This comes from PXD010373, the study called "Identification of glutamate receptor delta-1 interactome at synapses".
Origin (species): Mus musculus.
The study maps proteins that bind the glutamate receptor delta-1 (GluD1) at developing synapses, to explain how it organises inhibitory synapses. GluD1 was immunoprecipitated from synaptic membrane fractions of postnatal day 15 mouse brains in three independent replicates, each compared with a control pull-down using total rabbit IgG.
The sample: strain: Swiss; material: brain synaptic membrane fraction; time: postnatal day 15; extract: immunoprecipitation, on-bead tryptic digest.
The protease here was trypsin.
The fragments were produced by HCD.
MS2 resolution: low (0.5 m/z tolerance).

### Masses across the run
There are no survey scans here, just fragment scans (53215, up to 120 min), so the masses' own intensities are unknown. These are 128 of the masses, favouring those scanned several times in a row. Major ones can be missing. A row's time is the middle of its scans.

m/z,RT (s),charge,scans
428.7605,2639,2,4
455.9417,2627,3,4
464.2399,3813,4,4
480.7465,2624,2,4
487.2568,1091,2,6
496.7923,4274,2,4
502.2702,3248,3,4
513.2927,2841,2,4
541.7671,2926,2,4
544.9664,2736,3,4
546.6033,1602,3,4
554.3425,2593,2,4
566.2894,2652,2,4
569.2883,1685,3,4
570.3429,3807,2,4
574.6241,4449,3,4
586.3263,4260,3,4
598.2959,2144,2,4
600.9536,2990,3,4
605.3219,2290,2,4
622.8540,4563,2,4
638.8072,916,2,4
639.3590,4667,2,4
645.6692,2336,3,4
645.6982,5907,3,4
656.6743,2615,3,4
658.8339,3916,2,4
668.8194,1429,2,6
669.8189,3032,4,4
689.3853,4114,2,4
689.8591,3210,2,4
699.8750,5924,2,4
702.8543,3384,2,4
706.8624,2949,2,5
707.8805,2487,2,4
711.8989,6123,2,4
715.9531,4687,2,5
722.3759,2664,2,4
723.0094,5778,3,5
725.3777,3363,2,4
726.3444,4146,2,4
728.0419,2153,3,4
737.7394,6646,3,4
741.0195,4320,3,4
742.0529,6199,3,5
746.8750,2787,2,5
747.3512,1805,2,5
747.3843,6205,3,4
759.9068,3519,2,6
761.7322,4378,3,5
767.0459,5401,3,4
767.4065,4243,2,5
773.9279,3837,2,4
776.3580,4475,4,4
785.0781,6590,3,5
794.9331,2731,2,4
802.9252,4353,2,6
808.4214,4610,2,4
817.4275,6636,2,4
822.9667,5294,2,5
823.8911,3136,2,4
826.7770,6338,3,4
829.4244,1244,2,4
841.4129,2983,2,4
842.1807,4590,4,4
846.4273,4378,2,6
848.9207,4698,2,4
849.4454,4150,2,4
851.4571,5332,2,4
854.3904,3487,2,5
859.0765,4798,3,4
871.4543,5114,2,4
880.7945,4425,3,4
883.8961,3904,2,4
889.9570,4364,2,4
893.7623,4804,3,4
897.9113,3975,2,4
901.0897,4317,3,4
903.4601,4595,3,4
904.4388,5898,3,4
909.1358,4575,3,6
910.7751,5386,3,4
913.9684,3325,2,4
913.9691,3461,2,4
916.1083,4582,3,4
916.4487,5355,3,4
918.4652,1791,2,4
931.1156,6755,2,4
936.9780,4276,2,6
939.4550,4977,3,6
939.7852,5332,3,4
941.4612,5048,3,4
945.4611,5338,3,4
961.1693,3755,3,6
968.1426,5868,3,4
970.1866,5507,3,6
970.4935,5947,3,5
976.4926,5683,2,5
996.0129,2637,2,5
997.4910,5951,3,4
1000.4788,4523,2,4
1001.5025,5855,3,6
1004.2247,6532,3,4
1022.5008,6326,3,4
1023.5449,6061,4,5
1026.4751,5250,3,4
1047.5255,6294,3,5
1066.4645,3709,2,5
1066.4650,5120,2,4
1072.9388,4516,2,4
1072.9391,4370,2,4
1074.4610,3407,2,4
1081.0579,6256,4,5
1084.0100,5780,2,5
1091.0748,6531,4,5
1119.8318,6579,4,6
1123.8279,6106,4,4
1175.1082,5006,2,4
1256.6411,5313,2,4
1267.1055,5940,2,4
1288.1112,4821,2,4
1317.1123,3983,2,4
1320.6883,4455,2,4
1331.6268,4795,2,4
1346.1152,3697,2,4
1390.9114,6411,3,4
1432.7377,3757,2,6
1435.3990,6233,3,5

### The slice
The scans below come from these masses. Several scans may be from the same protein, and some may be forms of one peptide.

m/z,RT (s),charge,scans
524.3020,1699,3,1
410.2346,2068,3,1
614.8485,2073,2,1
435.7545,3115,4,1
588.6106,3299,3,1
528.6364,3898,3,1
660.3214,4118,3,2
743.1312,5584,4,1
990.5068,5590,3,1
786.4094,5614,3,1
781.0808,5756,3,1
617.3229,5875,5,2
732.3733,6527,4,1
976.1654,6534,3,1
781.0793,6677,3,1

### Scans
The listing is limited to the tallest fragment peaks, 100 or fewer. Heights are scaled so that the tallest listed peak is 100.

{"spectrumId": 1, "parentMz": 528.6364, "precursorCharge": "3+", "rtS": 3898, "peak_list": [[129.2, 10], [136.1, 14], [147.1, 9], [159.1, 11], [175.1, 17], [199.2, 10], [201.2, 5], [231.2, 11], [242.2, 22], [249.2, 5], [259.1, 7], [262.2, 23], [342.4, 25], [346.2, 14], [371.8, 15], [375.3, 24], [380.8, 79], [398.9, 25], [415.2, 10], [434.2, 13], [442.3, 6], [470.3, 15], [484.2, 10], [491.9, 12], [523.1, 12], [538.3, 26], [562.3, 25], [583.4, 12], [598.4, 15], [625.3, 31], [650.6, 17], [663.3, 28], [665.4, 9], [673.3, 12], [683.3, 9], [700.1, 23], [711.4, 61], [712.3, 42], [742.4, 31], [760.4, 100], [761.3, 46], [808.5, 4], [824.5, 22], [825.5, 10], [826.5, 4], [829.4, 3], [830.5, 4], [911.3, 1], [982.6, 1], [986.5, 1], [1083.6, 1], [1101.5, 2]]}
Labelled peaks: 175.1: y1; 242.2: b2 or b4++; 371.8: y6-H2O++; 380.8: y6++; 434.2: y3; 562.3: y4; 598.4: b5; 663.3: y5; 711.4: b6; 760.4: y6; 761.3: y6 isotope; 824.5: b7; 825.5: b7 isotope; 986.5: y8; 1101.5: y9
Best match: LQLKDIIPTQMQR
Estimated confidence: very high

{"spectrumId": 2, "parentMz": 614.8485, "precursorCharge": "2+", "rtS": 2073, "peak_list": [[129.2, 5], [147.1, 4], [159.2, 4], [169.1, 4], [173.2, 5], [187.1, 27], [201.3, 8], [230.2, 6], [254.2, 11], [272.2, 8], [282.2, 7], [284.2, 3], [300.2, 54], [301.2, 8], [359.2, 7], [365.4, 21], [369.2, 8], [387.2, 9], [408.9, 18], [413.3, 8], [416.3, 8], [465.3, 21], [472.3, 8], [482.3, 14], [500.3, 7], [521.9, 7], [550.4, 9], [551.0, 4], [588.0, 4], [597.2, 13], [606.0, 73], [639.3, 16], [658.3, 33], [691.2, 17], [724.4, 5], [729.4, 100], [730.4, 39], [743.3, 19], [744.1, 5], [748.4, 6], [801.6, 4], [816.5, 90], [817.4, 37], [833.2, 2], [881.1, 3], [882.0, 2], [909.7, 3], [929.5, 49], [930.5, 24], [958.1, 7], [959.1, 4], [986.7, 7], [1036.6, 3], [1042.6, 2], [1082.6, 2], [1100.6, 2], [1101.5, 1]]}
Labelled peaks: 129.2: y1-H2O; 147.1: y1; 159.2: a2; 169.1: b2-H2O; 187.1: b2; 272.2: a3; 282.2: b3-H2O; 300.2: b3; 365.4: y6++; 408.9: y7++; 413.3: b4; 416.3: y3; 465.3: y8++; 472.3: a5; 482.3: b5-H2O; 500.3: b5; 521.9: y9++; 550.4: y10++; 597.2: b6; 606.0: precursor-H2O++; 729.4: y6; 730.4: y6 isotope; 816.5: y7; 817.4: y7 isotope; 929.5: y8; 930.5: y8 isotope; 1042.6: y9
Best match: EGILSPSELRK
Estimated confidence: very high

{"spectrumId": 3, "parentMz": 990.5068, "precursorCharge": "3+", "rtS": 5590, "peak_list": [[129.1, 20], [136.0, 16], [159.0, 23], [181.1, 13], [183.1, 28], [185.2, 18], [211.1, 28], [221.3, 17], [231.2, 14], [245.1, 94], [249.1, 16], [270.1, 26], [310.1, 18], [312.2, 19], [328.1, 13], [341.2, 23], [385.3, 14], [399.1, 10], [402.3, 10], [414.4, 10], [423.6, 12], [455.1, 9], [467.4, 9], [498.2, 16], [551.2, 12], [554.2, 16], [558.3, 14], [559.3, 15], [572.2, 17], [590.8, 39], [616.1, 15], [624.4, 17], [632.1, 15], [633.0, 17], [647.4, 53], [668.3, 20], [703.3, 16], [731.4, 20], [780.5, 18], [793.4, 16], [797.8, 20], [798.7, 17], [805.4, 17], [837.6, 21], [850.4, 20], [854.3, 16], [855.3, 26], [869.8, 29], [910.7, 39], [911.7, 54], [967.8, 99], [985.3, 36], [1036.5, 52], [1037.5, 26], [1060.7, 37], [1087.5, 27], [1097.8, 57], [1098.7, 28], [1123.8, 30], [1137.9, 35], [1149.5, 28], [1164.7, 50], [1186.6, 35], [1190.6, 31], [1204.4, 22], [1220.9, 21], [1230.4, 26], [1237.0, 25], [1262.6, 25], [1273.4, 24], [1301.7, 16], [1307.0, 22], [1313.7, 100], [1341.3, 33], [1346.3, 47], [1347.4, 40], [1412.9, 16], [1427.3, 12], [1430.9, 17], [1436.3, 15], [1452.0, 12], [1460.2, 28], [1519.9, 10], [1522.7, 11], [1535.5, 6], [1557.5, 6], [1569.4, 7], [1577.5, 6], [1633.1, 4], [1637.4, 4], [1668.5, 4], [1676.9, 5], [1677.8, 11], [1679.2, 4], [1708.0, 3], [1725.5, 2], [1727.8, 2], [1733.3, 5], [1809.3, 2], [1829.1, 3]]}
Labelled peaks: 129.1: y1-H2O; 159.0: Imm-W; 399.1: b3; 559.3: y5; 590.8: b10++; 616.1: y6; 632.1: y11++; 647.4: b11++; 703.3: y7; 731.4: b13-H2O++; 797.8: b14++; 850.4: y8; 967.8: b17++; 1036.5: y9; 1037.5: y9 isotope; 1060.7: b18++; 1149.5: y10; 1262.6: y11; 1676.9: y15; 1708.0: b15
Best match: KRNETSVIDHIGEDLLIWFSGPGEEK
Estimated confidence: very high

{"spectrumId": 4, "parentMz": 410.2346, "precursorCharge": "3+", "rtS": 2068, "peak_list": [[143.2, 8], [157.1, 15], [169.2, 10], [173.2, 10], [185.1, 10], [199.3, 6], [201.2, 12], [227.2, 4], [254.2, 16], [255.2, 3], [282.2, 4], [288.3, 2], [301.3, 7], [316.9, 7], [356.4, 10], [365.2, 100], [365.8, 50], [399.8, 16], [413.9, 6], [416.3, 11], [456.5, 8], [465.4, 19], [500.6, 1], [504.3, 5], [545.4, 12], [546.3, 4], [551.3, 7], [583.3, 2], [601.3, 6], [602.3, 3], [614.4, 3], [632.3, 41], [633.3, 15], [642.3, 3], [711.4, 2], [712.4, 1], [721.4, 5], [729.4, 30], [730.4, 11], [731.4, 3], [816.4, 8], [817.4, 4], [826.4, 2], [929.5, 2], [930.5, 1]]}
The same neutral mass as scan 2, at another charge and at about the same time. The peaks in common include that scan's y3, y6, y6++, y7, y8 and y8++.
Labelled peaks: 282.2: b3-H2O; 316.9: y5++; 365.2: y6++; 399.8: y7-H2O++; 416.3: y3; 465.4: y8++; 545.4: y4; 546.3: y4 isotope; 614.4: y5-H2O; 632.3: y5; 633.3: y5 isotope; 729.4: y6; 730.4: y6 isotope; 816.4: y7; 817.4: y7 isotope; 929.5: y8; 930.5: y8 isotope
Best match: EGILSPSELRK
Estimated confidence: very high

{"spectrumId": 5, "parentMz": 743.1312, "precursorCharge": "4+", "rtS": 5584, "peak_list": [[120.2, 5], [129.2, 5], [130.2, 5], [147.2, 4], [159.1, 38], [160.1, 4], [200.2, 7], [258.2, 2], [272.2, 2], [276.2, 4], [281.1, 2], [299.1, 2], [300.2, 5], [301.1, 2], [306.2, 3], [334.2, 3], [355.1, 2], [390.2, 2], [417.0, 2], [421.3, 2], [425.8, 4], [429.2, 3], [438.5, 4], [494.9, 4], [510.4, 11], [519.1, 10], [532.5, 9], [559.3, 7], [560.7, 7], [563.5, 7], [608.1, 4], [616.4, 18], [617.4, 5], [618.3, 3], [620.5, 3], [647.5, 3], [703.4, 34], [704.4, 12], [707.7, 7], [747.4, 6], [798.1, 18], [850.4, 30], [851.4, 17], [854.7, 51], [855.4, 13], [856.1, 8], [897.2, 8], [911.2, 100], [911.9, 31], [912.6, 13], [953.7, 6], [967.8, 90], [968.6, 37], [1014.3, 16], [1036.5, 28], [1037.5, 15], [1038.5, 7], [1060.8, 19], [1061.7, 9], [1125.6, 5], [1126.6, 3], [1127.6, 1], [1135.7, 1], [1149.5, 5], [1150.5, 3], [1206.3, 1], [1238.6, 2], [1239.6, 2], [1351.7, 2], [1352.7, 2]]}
The same neutral mass as scan 3, at another charge and at about the same time. The peaks in common include scan 3's b17++, b18++, y5, y6, y7, y8, y9 and y10.
Labelled peaks: 120.2: Imm-F; 129.2: y1-H2O; 147.2: y1; 159.1: Imm-W; 200.2: b3++; 258.2: y2-H2O; 276.2: y2; 425.8: y8++; 510.4: b4-H2O; 519.1: y9++; 532.5: b14+++; 559.3: y5; 616.4: y6; 617.4: y6 isotope; 647.5: b11++; 703.4: y7; 704.4: y7 isotope; 798.1: b14++; 850.4: y8; 851.4: y8 isotope; 854.7: b15++; 911.2: b16++; 967.8: b17++; 1036.5: y9; 1037.5: y9 isotope; 1060.8: b18++; 1149.5: y10; 1150.5: y10 isotope
Best match: KRNETSVIDHIGEDLLIWFSGPGEEK
Estimated confidence: very high

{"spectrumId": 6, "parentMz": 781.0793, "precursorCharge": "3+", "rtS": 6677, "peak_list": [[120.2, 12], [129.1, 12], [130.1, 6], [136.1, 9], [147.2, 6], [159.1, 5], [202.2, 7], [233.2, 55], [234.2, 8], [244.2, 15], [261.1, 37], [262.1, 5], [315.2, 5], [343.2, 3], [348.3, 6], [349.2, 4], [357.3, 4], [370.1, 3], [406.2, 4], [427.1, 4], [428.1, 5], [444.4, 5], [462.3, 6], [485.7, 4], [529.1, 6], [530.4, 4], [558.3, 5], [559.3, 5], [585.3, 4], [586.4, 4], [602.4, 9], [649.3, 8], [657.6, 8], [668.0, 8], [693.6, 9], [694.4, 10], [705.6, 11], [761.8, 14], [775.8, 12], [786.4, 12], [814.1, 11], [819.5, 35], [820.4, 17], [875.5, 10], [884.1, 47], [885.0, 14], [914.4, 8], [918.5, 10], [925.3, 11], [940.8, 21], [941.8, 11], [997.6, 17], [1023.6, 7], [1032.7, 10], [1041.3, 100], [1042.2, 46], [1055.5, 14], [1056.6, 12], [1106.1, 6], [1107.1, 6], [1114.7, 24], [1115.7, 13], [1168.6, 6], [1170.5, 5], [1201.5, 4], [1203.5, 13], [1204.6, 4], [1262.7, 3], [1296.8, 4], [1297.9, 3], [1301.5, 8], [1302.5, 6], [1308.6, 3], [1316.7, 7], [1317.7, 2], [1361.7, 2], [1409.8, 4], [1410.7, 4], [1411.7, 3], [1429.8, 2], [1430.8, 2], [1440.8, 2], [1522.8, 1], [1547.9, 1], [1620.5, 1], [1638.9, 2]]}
Labelled peaks: 120.2: Imm-F; 129.1: y1-H2O; 147.2: y1; 233.2: a2; 261.1: b2; 348.3: b3; 406.2: y3; 444.4: b4-H2O; 462.3: b4; 558.3: b5-NH3; 649.3: y5; 694.4: y18+++; 705.6: y12++; 761.8: y13++ or b13++; 884.1: y15++; 914.4: b8-H2O; 918.5: y8; 940.8: y16++; 997.6: y17++; 1023.6: b18-H2O++; 1032.7: b18++; 1041.3: y18++; 1055.5: y9; 1114.7: y19++; 1168.6: y10; 1296.8: y11; 1297.9: y11 isotope; 1409.8: y12; 1410.7: y12 isotope
Best match: IFSNLEDILQLHVGLNEQMK
Estimated confidence: very high

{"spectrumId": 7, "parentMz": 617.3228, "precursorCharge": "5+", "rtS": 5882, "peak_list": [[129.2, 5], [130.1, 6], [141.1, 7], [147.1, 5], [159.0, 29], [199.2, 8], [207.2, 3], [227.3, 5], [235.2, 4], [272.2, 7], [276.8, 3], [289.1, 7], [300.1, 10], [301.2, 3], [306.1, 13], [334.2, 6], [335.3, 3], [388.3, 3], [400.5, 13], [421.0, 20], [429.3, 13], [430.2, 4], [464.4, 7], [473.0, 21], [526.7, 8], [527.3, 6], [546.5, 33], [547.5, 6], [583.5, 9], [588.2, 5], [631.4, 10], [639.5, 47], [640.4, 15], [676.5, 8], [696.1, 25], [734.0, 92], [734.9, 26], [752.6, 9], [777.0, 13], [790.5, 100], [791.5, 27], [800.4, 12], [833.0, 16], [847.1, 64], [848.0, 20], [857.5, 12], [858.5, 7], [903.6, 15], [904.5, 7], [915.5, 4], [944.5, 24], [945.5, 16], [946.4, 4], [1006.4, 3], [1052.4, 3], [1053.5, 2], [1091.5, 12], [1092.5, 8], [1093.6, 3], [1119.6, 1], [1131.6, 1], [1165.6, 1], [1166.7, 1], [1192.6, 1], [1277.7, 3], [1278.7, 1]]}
Labelled peaks: 130.1: y1-NH3; 147.1: y1; 159.0: Imm-W; 388.3: y3; 429.3: y8++; 473.0: y9++; 526.7: b9++; 546.5: y10++; 583.5: b10++; 588.2: b5; 639.5: y11++; 676.5: b12++; 696.1: y12++; 734.0: b13++; 752.6: y13++; 790.5: b14++; 800.4: y7 or b7; 847.1: b15++; 857.5: y8; 858.5: y8 isotope; 903.6: b16++; 915.5: b8; 944.5: y9; 945.5: y9 isotope; 1052.4: b9; 1053.5: b9 isotope; 1091.5: y10; 1092.5: y10 isotope; 1165.6: b10; 1277.7: y11; 1278.7: y11 isotope
Best match: RNETSVIDHIGEDLLIWFSGPGEEKLK
Estimated confidence: very high

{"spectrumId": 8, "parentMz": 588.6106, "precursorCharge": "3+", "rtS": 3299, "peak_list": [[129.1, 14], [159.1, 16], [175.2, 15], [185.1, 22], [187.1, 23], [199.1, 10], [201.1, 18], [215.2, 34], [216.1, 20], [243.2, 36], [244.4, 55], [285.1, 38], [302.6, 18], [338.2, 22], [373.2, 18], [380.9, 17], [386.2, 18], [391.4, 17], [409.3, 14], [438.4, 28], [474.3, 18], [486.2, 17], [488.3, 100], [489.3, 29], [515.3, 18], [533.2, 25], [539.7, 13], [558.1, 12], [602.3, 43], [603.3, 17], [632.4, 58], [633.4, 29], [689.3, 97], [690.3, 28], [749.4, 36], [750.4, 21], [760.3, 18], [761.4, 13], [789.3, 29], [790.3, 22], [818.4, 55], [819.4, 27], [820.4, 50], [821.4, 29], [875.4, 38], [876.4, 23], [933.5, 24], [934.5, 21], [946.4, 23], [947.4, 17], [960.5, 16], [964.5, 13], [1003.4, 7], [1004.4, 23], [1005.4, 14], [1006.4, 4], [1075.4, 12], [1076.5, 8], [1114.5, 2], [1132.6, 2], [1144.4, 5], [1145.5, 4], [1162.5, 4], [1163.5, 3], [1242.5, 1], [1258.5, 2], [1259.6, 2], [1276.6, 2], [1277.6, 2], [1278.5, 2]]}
Labelled peaks: 175.2: y1; 285.1: b2; 373.2: y3-H2O; 380.9: b6++; 386.2: b3; 438.4: b7++; 488.3: y4; 489.3: y4 isotope; 515.3: b4-H2O; 533.2: b4; 539.7: y14+++; 602.3: y5; 603.3: y5 isotope; 632.4: b5; 633.4: b5 isotope; 689.3: y6; 690.3: y6 isotope; 760.3: b6; 818.4: y7; 819.4: y7 isotope; 875.4: b7; 876.4: b7 isotope; 946.4: b8; 947.4: b8 isotope; 1004.4: y9; 1005.4: y9 isotope; 1075.4: b9; 1076.5: b9 isotope; 1114.5: y10-H2O; 1132.6: y10; 1144.4: b10-H2O; 1162.5: b10; 1163.5: b10 isotope; 1258.5: b11-H2O; 1276.6: b11
Best match: FHTFVQDAESNPLCR
Estimated confidence: very high

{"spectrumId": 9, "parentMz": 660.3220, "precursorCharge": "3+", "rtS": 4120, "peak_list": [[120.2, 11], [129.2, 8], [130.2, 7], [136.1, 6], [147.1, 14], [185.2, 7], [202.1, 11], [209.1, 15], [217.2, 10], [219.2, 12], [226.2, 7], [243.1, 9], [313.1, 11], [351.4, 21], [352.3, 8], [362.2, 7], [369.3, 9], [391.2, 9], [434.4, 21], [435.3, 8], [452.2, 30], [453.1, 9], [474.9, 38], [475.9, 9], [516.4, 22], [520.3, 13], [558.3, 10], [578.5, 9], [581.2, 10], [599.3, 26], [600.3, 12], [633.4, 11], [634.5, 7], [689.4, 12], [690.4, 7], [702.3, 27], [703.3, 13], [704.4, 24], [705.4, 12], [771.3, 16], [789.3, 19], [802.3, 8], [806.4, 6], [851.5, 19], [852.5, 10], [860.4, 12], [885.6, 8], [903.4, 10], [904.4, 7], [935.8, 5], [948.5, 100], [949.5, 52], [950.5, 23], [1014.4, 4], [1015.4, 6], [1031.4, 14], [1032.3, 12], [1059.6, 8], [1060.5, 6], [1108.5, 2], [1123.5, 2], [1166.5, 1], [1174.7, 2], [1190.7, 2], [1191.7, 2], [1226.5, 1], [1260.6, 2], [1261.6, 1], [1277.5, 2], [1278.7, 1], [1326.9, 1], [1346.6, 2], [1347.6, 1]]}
Labelled peaks: 120.2: Imm-F; 129.2: y1-H2O; 147.1: y1; 209.1: b2; 243.1: y2-NH3; 391.2: y3; 452.2: b5 or b9++; 474.9: y8++; 516.4: b10++; 520.3: y4; 581.2: b6-H2O; 599.3: b6; 600.3: b6 isotope; 633.4: y5; 702.3: b7; 703.3: b7 isotope; 704.4: y6; 705.4: y6 isotope; 771.3: b8-H2O; 789.3: b8; 851.5: y7; 852.5: y7 isotope; 860.4: b16++; 903.4: b9; 904.4: b9 isotope; 948.5: y8; 949.5: y8 isotope; 1014.4: b10-NH3; 1031.4: b10; 1032.3: b10 isotope; 1059.6: y9-NH3; 1060.5: y9-NH3 isotope; 1190.7: y10; 1191.7: y10 isotope; 1346.6: b13; 1347.6: b13 isotope
Best match: HAAATFCSNQPFALEMIK
Estimated confidence: very high

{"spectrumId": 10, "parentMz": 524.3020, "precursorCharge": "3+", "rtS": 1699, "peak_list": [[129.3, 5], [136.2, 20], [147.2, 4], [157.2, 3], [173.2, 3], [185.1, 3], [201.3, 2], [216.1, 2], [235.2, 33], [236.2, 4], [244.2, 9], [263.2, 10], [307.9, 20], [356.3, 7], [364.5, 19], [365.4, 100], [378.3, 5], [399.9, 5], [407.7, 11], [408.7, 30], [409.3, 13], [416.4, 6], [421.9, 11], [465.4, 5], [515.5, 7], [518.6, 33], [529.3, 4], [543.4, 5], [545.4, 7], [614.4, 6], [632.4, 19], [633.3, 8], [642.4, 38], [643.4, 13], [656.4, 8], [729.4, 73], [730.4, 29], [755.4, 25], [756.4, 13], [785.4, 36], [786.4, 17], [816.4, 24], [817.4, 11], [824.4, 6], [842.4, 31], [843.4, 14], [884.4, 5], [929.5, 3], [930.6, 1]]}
Against scan 2, this peptide measures about 342.20 Da heavier. The peaks in common include scan 2's y1, y3, y6, y6++, y7, y7++, y8 and y8++. Moved by the same mass: scan 2's b2 to 529.3 (b5 here), b3 to 642.4 (b6 here), b4 to 755.4 (b7 here), b5 to 842.4 (b8 here).
Labelled peaks: 147.2: y1; 365.4: y6++; 378.3: b7++; 399.9: y7-H2O++; 408.7: y7++; 416.4: y3; 421.9: b8++; 465.4: y8++; 518.6: precursor-H2O+++; 529.3: b5; 545.4: y4; 632.4: y5; 633.3: y5 isotope; 642.4: b6; 643.4: b6 isotope; 729.4: y6; 730.4: y6 isotope; 755.4: b7; 756.4: b7 isotope; 816.4: y7; 817.4: y7 isotope; 824.4: b8-H2O; 842.4: b8; 843.4: b8 isotope; 929.5: y8; 930.6: y8 isotope
Best match: VSREGILSPSELRK
Estimated confidence: very high

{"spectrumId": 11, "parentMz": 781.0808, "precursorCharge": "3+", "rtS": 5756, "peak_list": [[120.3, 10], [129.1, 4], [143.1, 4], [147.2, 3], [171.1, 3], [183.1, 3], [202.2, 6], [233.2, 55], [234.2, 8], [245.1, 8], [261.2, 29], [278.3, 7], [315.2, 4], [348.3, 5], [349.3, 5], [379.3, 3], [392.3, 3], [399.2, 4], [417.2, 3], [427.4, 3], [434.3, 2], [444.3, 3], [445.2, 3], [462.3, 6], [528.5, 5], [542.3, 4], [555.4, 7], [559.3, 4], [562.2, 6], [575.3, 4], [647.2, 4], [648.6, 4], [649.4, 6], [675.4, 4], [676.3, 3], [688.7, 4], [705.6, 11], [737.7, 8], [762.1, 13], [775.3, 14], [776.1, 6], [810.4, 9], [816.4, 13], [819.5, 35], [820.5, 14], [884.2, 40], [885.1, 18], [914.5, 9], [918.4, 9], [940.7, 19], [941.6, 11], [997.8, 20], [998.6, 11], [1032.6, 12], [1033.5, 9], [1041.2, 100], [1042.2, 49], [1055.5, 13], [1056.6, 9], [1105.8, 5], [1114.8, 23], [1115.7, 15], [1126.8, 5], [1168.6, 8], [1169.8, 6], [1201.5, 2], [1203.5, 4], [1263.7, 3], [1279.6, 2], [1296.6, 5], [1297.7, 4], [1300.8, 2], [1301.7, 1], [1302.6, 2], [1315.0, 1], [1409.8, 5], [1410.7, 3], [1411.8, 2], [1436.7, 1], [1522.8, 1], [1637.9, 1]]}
The same precursor as scan 6, but 15 min earlier. Recurring here: scan 6's y11, y12, y12++, y15++, y16++, y17++, y18++ and y19++.
Labelled peaks: 120.3: Imm-F; 129.1: y1-H2O; 147.2: y1; 233.2: a2; 261.2: b2; 278.3: y2; 348.3: b3; 444.3: b4-H2O; 462.3: b4; 528.5: y9++; 575.3: b5; 649.4: y5; 705.6: y12++; 762.1: b13++ or y13++; 775.3: precursor-H2O+++; 810.4: y14-H2O++; 819.5: y7 or y14++; 884.2: y15++; 914.5: b8-H2O; 918.4: y8; 940.7: y16++; 997.8: y17++; 1032.6: b18++; 1041.2: y18++; 1055.5: y9; 1056.6: y9 isotope; 1114.8: y19++; 1168.6: y10; 1169.8: y10 isotope; 1296.6: y11; 1297.7: y11 isotope; 1409.8: y12; 1410.7: y12 isotope; 1637.9: y14
Best match: IFSNLEDILQLHVGLNEQMK
Estimated confidence: very high

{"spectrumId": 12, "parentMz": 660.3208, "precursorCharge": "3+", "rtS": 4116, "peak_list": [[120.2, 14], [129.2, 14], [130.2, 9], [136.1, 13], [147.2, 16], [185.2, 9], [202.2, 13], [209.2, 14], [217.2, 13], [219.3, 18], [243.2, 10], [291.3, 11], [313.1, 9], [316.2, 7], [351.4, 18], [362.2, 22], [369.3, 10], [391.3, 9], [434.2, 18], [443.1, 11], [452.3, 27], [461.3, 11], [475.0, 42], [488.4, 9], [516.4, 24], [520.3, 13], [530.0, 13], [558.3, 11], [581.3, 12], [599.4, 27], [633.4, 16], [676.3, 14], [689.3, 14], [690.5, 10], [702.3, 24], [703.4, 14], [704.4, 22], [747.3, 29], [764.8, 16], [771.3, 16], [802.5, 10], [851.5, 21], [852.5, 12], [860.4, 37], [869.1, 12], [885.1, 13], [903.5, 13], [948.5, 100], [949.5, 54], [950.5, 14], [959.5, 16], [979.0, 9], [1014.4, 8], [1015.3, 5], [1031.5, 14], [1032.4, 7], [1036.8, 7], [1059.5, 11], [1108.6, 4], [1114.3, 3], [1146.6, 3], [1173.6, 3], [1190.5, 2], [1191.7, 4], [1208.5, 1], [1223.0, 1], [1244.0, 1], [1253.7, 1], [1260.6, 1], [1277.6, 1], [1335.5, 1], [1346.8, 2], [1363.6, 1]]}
The same precursor as scan 9 and at about the same time. The peaks in common include scan 9's y3, y4, y5, y6, y7, y8, y8++ and y10.
Labelled peaks: 120.2: Imm-F; 129.2: y1-H2O; 147.2: y1; 209.2: b2; 243.2: y2-NH3; 391.3: y3; 434.2: b5-H2O; 452.3: b5 or b9++; 475.0: y8++; 516.4: b10++; 520.3: y4; 581.3: b6-H2O; 599.4: b6; 633.4: y5; 702.3: b7; 703.4: b7 isotope; 704.4: y6; 764.8: y13++; 771.3: b8-H2O; 851.5: y7; 852.5: y7 isotope; 860.4: b16++; 903.5: b9; 948.5: y8; 949.5: y8 isotope; 1014.4: b10-NH3; 1015.3: b10-NH3 isotope; 1031.5: b10; 1032.4: b10 isotope; 1059.5: y9-NH3; 1173.6: y10-NH3; 1190.5: y10; 1277.6: y11; 1346.8: b13
Best match: HAAATFCSNQPFALEMIK
Estimated confidence: very high

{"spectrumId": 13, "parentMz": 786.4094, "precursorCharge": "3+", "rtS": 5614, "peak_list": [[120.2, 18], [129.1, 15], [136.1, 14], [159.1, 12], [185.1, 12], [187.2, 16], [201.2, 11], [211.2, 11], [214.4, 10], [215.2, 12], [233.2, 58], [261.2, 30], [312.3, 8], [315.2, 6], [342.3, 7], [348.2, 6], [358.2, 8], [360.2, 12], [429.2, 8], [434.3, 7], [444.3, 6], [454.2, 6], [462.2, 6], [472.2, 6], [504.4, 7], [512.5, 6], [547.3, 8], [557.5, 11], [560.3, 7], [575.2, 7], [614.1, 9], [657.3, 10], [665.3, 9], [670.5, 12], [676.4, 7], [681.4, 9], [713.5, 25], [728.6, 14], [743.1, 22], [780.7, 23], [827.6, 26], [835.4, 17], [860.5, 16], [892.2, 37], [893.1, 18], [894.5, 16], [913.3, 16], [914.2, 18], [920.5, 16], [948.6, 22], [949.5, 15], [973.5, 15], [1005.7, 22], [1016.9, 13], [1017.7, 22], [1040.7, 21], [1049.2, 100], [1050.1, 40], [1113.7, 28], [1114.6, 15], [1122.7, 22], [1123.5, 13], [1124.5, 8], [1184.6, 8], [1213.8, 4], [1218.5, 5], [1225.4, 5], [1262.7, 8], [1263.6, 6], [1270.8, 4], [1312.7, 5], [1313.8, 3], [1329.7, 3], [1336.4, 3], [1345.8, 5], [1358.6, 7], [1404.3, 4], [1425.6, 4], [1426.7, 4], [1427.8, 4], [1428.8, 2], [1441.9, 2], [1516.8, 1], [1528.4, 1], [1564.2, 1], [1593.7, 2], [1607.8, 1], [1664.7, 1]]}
Against scan 11, the neutral mass is about 15.99 Da heavier. The peaks in common include scan 11's b2, b3, b4 and b5. Shifted by that mass, divided by the ion's charge: that scan's y5 to 665.3, y10 to 1184.6, y11 to 1312.7, y12 to 1425.6, y12++ to 713.5.
Labelled peaks: 120.2: Imm-F; 129.1: y1-H2O; 233.2: a2; 261.2: b2; 348.2: b3; 434.3: a4; 444.3: b4-H2O; 462.2: b4; 547.3: a5; 575.2: b5; 657.3: y11++; 665.3: y5; 676.4: a6; 713.5: y12++; 780.7: precursor-H2O+++; 827.6: y14++; 835.4: y7; 892.2: y15++; 948.6: y16++; 1005.7: y17++; 1049.2: y18++; 1113.7: y19-H2O++; 1122.7: y19++; 1184.6: y10; 1312.7: y11; 1313.8: y11 isotope; 1425.6: y12; 1426.7: y12 isotope
Best match: IFSNLEDILQLHVGLNEQM[+15.9949]K
Estimated confidence: very high

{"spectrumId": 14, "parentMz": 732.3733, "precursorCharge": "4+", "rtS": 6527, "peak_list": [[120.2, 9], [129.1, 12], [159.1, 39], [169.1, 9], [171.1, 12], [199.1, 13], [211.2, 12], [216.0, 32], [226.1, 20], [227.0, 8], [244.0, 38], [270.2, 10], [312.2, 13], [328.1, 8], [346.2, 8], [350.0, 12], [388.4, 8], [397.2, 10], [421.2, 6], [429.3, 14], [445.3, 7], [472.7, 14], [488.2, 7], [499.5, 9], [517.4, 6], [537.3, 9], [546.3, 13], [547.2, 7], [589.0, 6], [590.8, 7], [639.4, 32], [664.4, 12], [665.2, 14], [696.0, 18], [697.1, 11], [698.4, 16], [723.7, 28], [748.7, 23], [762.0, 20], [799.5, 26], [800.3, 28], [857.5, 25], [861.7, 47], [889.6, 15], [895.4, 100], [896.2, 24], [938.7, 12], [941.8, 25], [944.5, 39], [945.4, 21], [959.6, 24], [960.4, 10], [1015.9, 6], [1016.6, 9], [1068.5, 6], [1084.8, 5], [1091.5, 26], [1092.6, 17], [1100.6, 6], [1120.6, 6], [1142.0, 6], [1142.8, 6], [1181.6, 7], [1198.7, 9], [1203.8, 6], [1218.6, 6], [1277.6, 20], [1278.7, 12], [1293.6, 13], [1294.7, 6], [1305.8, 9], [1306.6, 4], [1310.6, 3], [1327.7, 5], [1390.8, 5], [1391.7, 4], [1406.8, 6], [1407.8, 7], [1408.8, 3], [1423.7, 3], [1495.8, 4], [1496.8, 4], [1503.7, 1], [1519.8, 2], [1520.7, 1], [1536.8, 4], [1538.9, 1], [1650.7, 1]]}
Relative to scan 7, the neutral mass is about 156.11 Da lighter. Shared peaks include scan 7's y8++, y9, y9++, y10, y10++, y11, y11++ and y12++.
Labelled peaks: 120.2: Imm-F; 129.1: y1-H2O; 159.1: Imm-W; 216.0: a2; 226.1: b2-H2O; 244.0: b2; 328.1: b3-NH3; 388.4: y3; 429.3: y8++; 472.7: y9++; 517.4: y4; 546.3: y10++; 639.4: y11++; 696.0: y12++; 723.7: y19+++; 762.0: y20+++; 799.5: y21+++; 800.3: y7; 857.5: y8; 861.7: y23+++; 895.4: y24+++; 944.5: y9; 945.4: y9 isotope; 959.6: y17++; 1015.9: y18++; 1084.8: y19++; 1091.5: y10; 1092.6: y10 isotope; 1142.0: y20++; 1198.7: y21++; 1277.6: y11; 1278.7: y11 isotope; 1293.6: b12-NH3; 1294.7: b12-NH3 isotope; 1310.6: b12; 1406.8: y25++; 1423.7: b13; 1503.7: y13; 1536.8: b14
Best match: NETSVIDHIGEDLLIWFSGPGEEKLK
Estimated confidence: very high

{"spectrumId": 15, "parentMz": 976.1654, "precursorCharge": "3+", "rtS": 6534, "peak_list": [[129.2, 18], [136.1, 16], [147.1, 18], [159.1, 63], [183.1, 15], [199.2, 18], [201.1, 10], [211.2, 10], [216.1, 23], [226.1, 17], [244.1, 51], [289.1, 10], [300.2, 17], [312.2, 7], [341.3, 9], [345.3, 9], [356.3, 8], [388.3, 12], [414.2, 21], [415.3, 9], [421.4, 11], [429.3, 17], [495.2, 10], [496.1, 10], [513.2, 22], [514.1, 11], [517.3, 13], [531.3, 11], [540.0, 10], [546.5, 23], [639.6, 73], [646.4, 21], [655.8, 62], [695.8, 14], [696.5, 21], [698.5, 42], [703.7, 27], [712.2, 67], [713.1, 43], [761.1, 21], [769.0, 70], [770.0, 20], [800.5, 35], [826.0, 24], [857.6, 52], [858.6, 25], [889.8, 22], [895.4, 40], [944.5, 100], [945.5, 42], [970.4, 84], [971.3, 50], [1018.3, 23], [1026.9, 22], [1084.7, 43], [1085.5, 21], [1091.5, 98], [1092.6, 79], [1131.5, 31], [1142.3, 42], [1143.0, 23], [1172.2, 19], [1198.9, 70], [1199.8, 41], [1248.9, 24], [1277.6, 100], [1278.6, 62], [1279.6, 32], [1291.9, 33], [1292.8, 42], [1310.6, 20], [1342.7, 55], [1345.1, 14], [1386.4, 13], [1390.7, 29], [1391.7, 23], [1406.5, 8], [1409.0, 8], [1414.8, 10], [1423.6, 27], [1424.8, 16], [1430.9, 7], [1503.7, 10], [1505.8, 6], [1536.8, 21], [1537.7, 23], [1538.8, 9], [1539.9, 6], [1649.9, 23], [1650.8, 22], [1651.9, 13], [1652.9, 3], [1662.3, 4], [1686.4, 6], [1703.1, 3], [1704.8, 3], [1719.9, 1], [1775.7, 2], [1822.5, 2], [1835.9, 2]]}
The same neutral mass as scan 14, in a different charge state and at about the same time. Shared peaks include that scan's y10++, y11, y12++, y13, y19++, y20++, y21++ and y24+++.
Labelled peaks: 129.2: y1-H2O; 147.1: y1; 159.1: Imm-W; 216.1: a2; 226.1: b2-H2O; 244.1: b2; 345.3: b3; 388.3: y3; 414.2: b4-H2O; 429.3: y8++; 513.2: b5-H2O; 517.3: y4; 531.3: b5; 540.0: y14+++; 546.5: y10++; 646.4: y5; 655.8: b12++; 695.8: y12++; 712.2: b13++; 769.0: b14++; 800.5: y7; 857.6: y8; 858.6: y8 isotope; 895.4: y24+++; 944.5: y9; 945.5: y9 isotope; 970.4: precursor-H2O+++; 1084.7: y19++; 1091.5: y10; 1092.6: y10 isotope; 1142.3: y20++; 1198.9: y21++; 1277.6: y11; 1278.6: y11 isotope; 1291.9: y23++; 1310.6: b12; 1390.7: y12; 1391.7: y12 isotope; 1423.6: b13; 1424.8: b13 isotope; 1503.7: y13; 1536.8: b14; 1537.7: b14 isotope; 1649.9: b15; 1650.8: b15 isotope; 1835.9: b16
Best match: NETSVIDHIGEDLLIWFSGPGEEKLK
Estimated confidence: very high

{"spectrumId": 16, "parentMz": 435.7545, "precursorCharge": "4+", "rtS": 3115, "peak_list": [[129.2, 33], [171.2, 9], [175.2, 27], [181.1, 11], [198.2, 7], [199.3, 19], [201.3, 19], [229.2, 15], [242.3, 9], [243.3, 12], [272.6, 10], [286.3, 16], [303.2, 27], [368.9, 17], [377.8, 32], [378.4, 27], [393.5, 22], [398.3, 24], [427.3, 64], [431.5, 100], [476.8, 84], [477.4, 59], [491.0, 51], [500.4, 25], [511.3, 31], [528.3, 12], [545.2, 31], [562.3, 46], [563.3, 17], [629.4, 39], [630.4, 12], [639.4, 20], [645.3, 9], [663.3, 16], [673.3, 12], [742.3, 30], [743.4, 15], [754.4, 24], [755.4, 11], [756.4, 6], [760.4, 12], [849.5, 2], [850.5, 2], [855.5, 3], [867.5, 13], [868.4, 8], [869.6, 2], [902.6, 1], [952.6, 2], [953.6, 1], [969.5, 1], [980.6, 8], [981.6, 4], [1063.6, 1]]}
Compared with scan 1, the neutral mass is about 156.10 Da heavier. Shared peaks include that scan's y1, y4, y5 and y6. Moved by the same mass: that scan's b5 to 754.4 (b6 here), b6 to 867.5 (b7 here), b7 to 980.6 (b8 here).
Labelled peaks: 129.2: a1; 175.2: y1; 242.3: a2; 303.2: y2; 377.8: b6++; 398.3: b3; 431.5: precursor-H2O++++; 491.0: b8++; 511.3: b4; 545.2: y4-NH3; 562.3: y4; 563.3: y4 isotope; 639.4: b5; 663.3: y5; 742.3: y6-H2O; 754.4: b6; 755.4: b6 isotope; 760.4: y6; 849.5: b7-H2O; 855.5: y7-H2O; 867.5: b7; 868.4: b7 isotope; 952.6: a8; 980.6: b8; 981.6: b8 isotope
Best match: RLQLKDIIPTQMQR
Estimated confidence: very high

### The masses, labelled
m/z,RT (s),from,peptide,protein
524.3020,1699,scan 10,VSREGILSPSELRK,Arhgef12
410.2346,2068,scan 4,EGILSPSELRK,Arhgef12
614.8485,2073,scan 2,EGILSPSELRK,Arhgef12
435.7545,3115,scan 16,RLQLKDIIPTQMQR,Arhgef12
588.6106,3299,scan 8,FHTFVQDAESNPLCR,Arhgef12
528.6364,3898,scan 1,LQLKDIIPTQMQR,Arhgef12
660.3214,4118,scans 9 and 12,HAAATFCSNQPFALEMIK,Arhgef12
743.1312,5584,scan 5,KRNETSVIDHIGEDLLIWFSGPGEEK,Arhgef12
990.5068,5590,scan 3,KRNETSVIDHIGEDLLIWFSGPGEEK,Arhgef12
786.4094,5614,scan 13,IFSNLEDILQLHVGLNEQM[+15.9949]K,Arhgef12
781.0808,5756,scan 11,IFSNLEDILQLHVGLNEQMK,Arhgef12
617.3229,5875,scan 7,RNETSVIDHIGEDLLIWFSGPGEEKLK,Arhgef12
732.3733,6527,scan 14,NETSVIDHIGEDLLIWFSGPGEEKLK,Arhgef12
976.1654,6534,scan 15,NETSVIDHIGEDLLIWFSGPGEEKLK,Arhgef12
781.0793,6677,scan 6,IFSNLEDILQLHVGLNEQMK,Arhgef12

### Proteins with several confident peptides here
- Scans 1, 2, 3, 4, 5, 6, 7, 8, 9, 10, 11, 12, 13, 14, 15 and 16: 10 peptides of Rho guanine nucleotide exchange factor 12 (Arhgef12, Q8R4H2). These scans cover residues 817-850, 854-899 and 908-936 of its 1543 residues.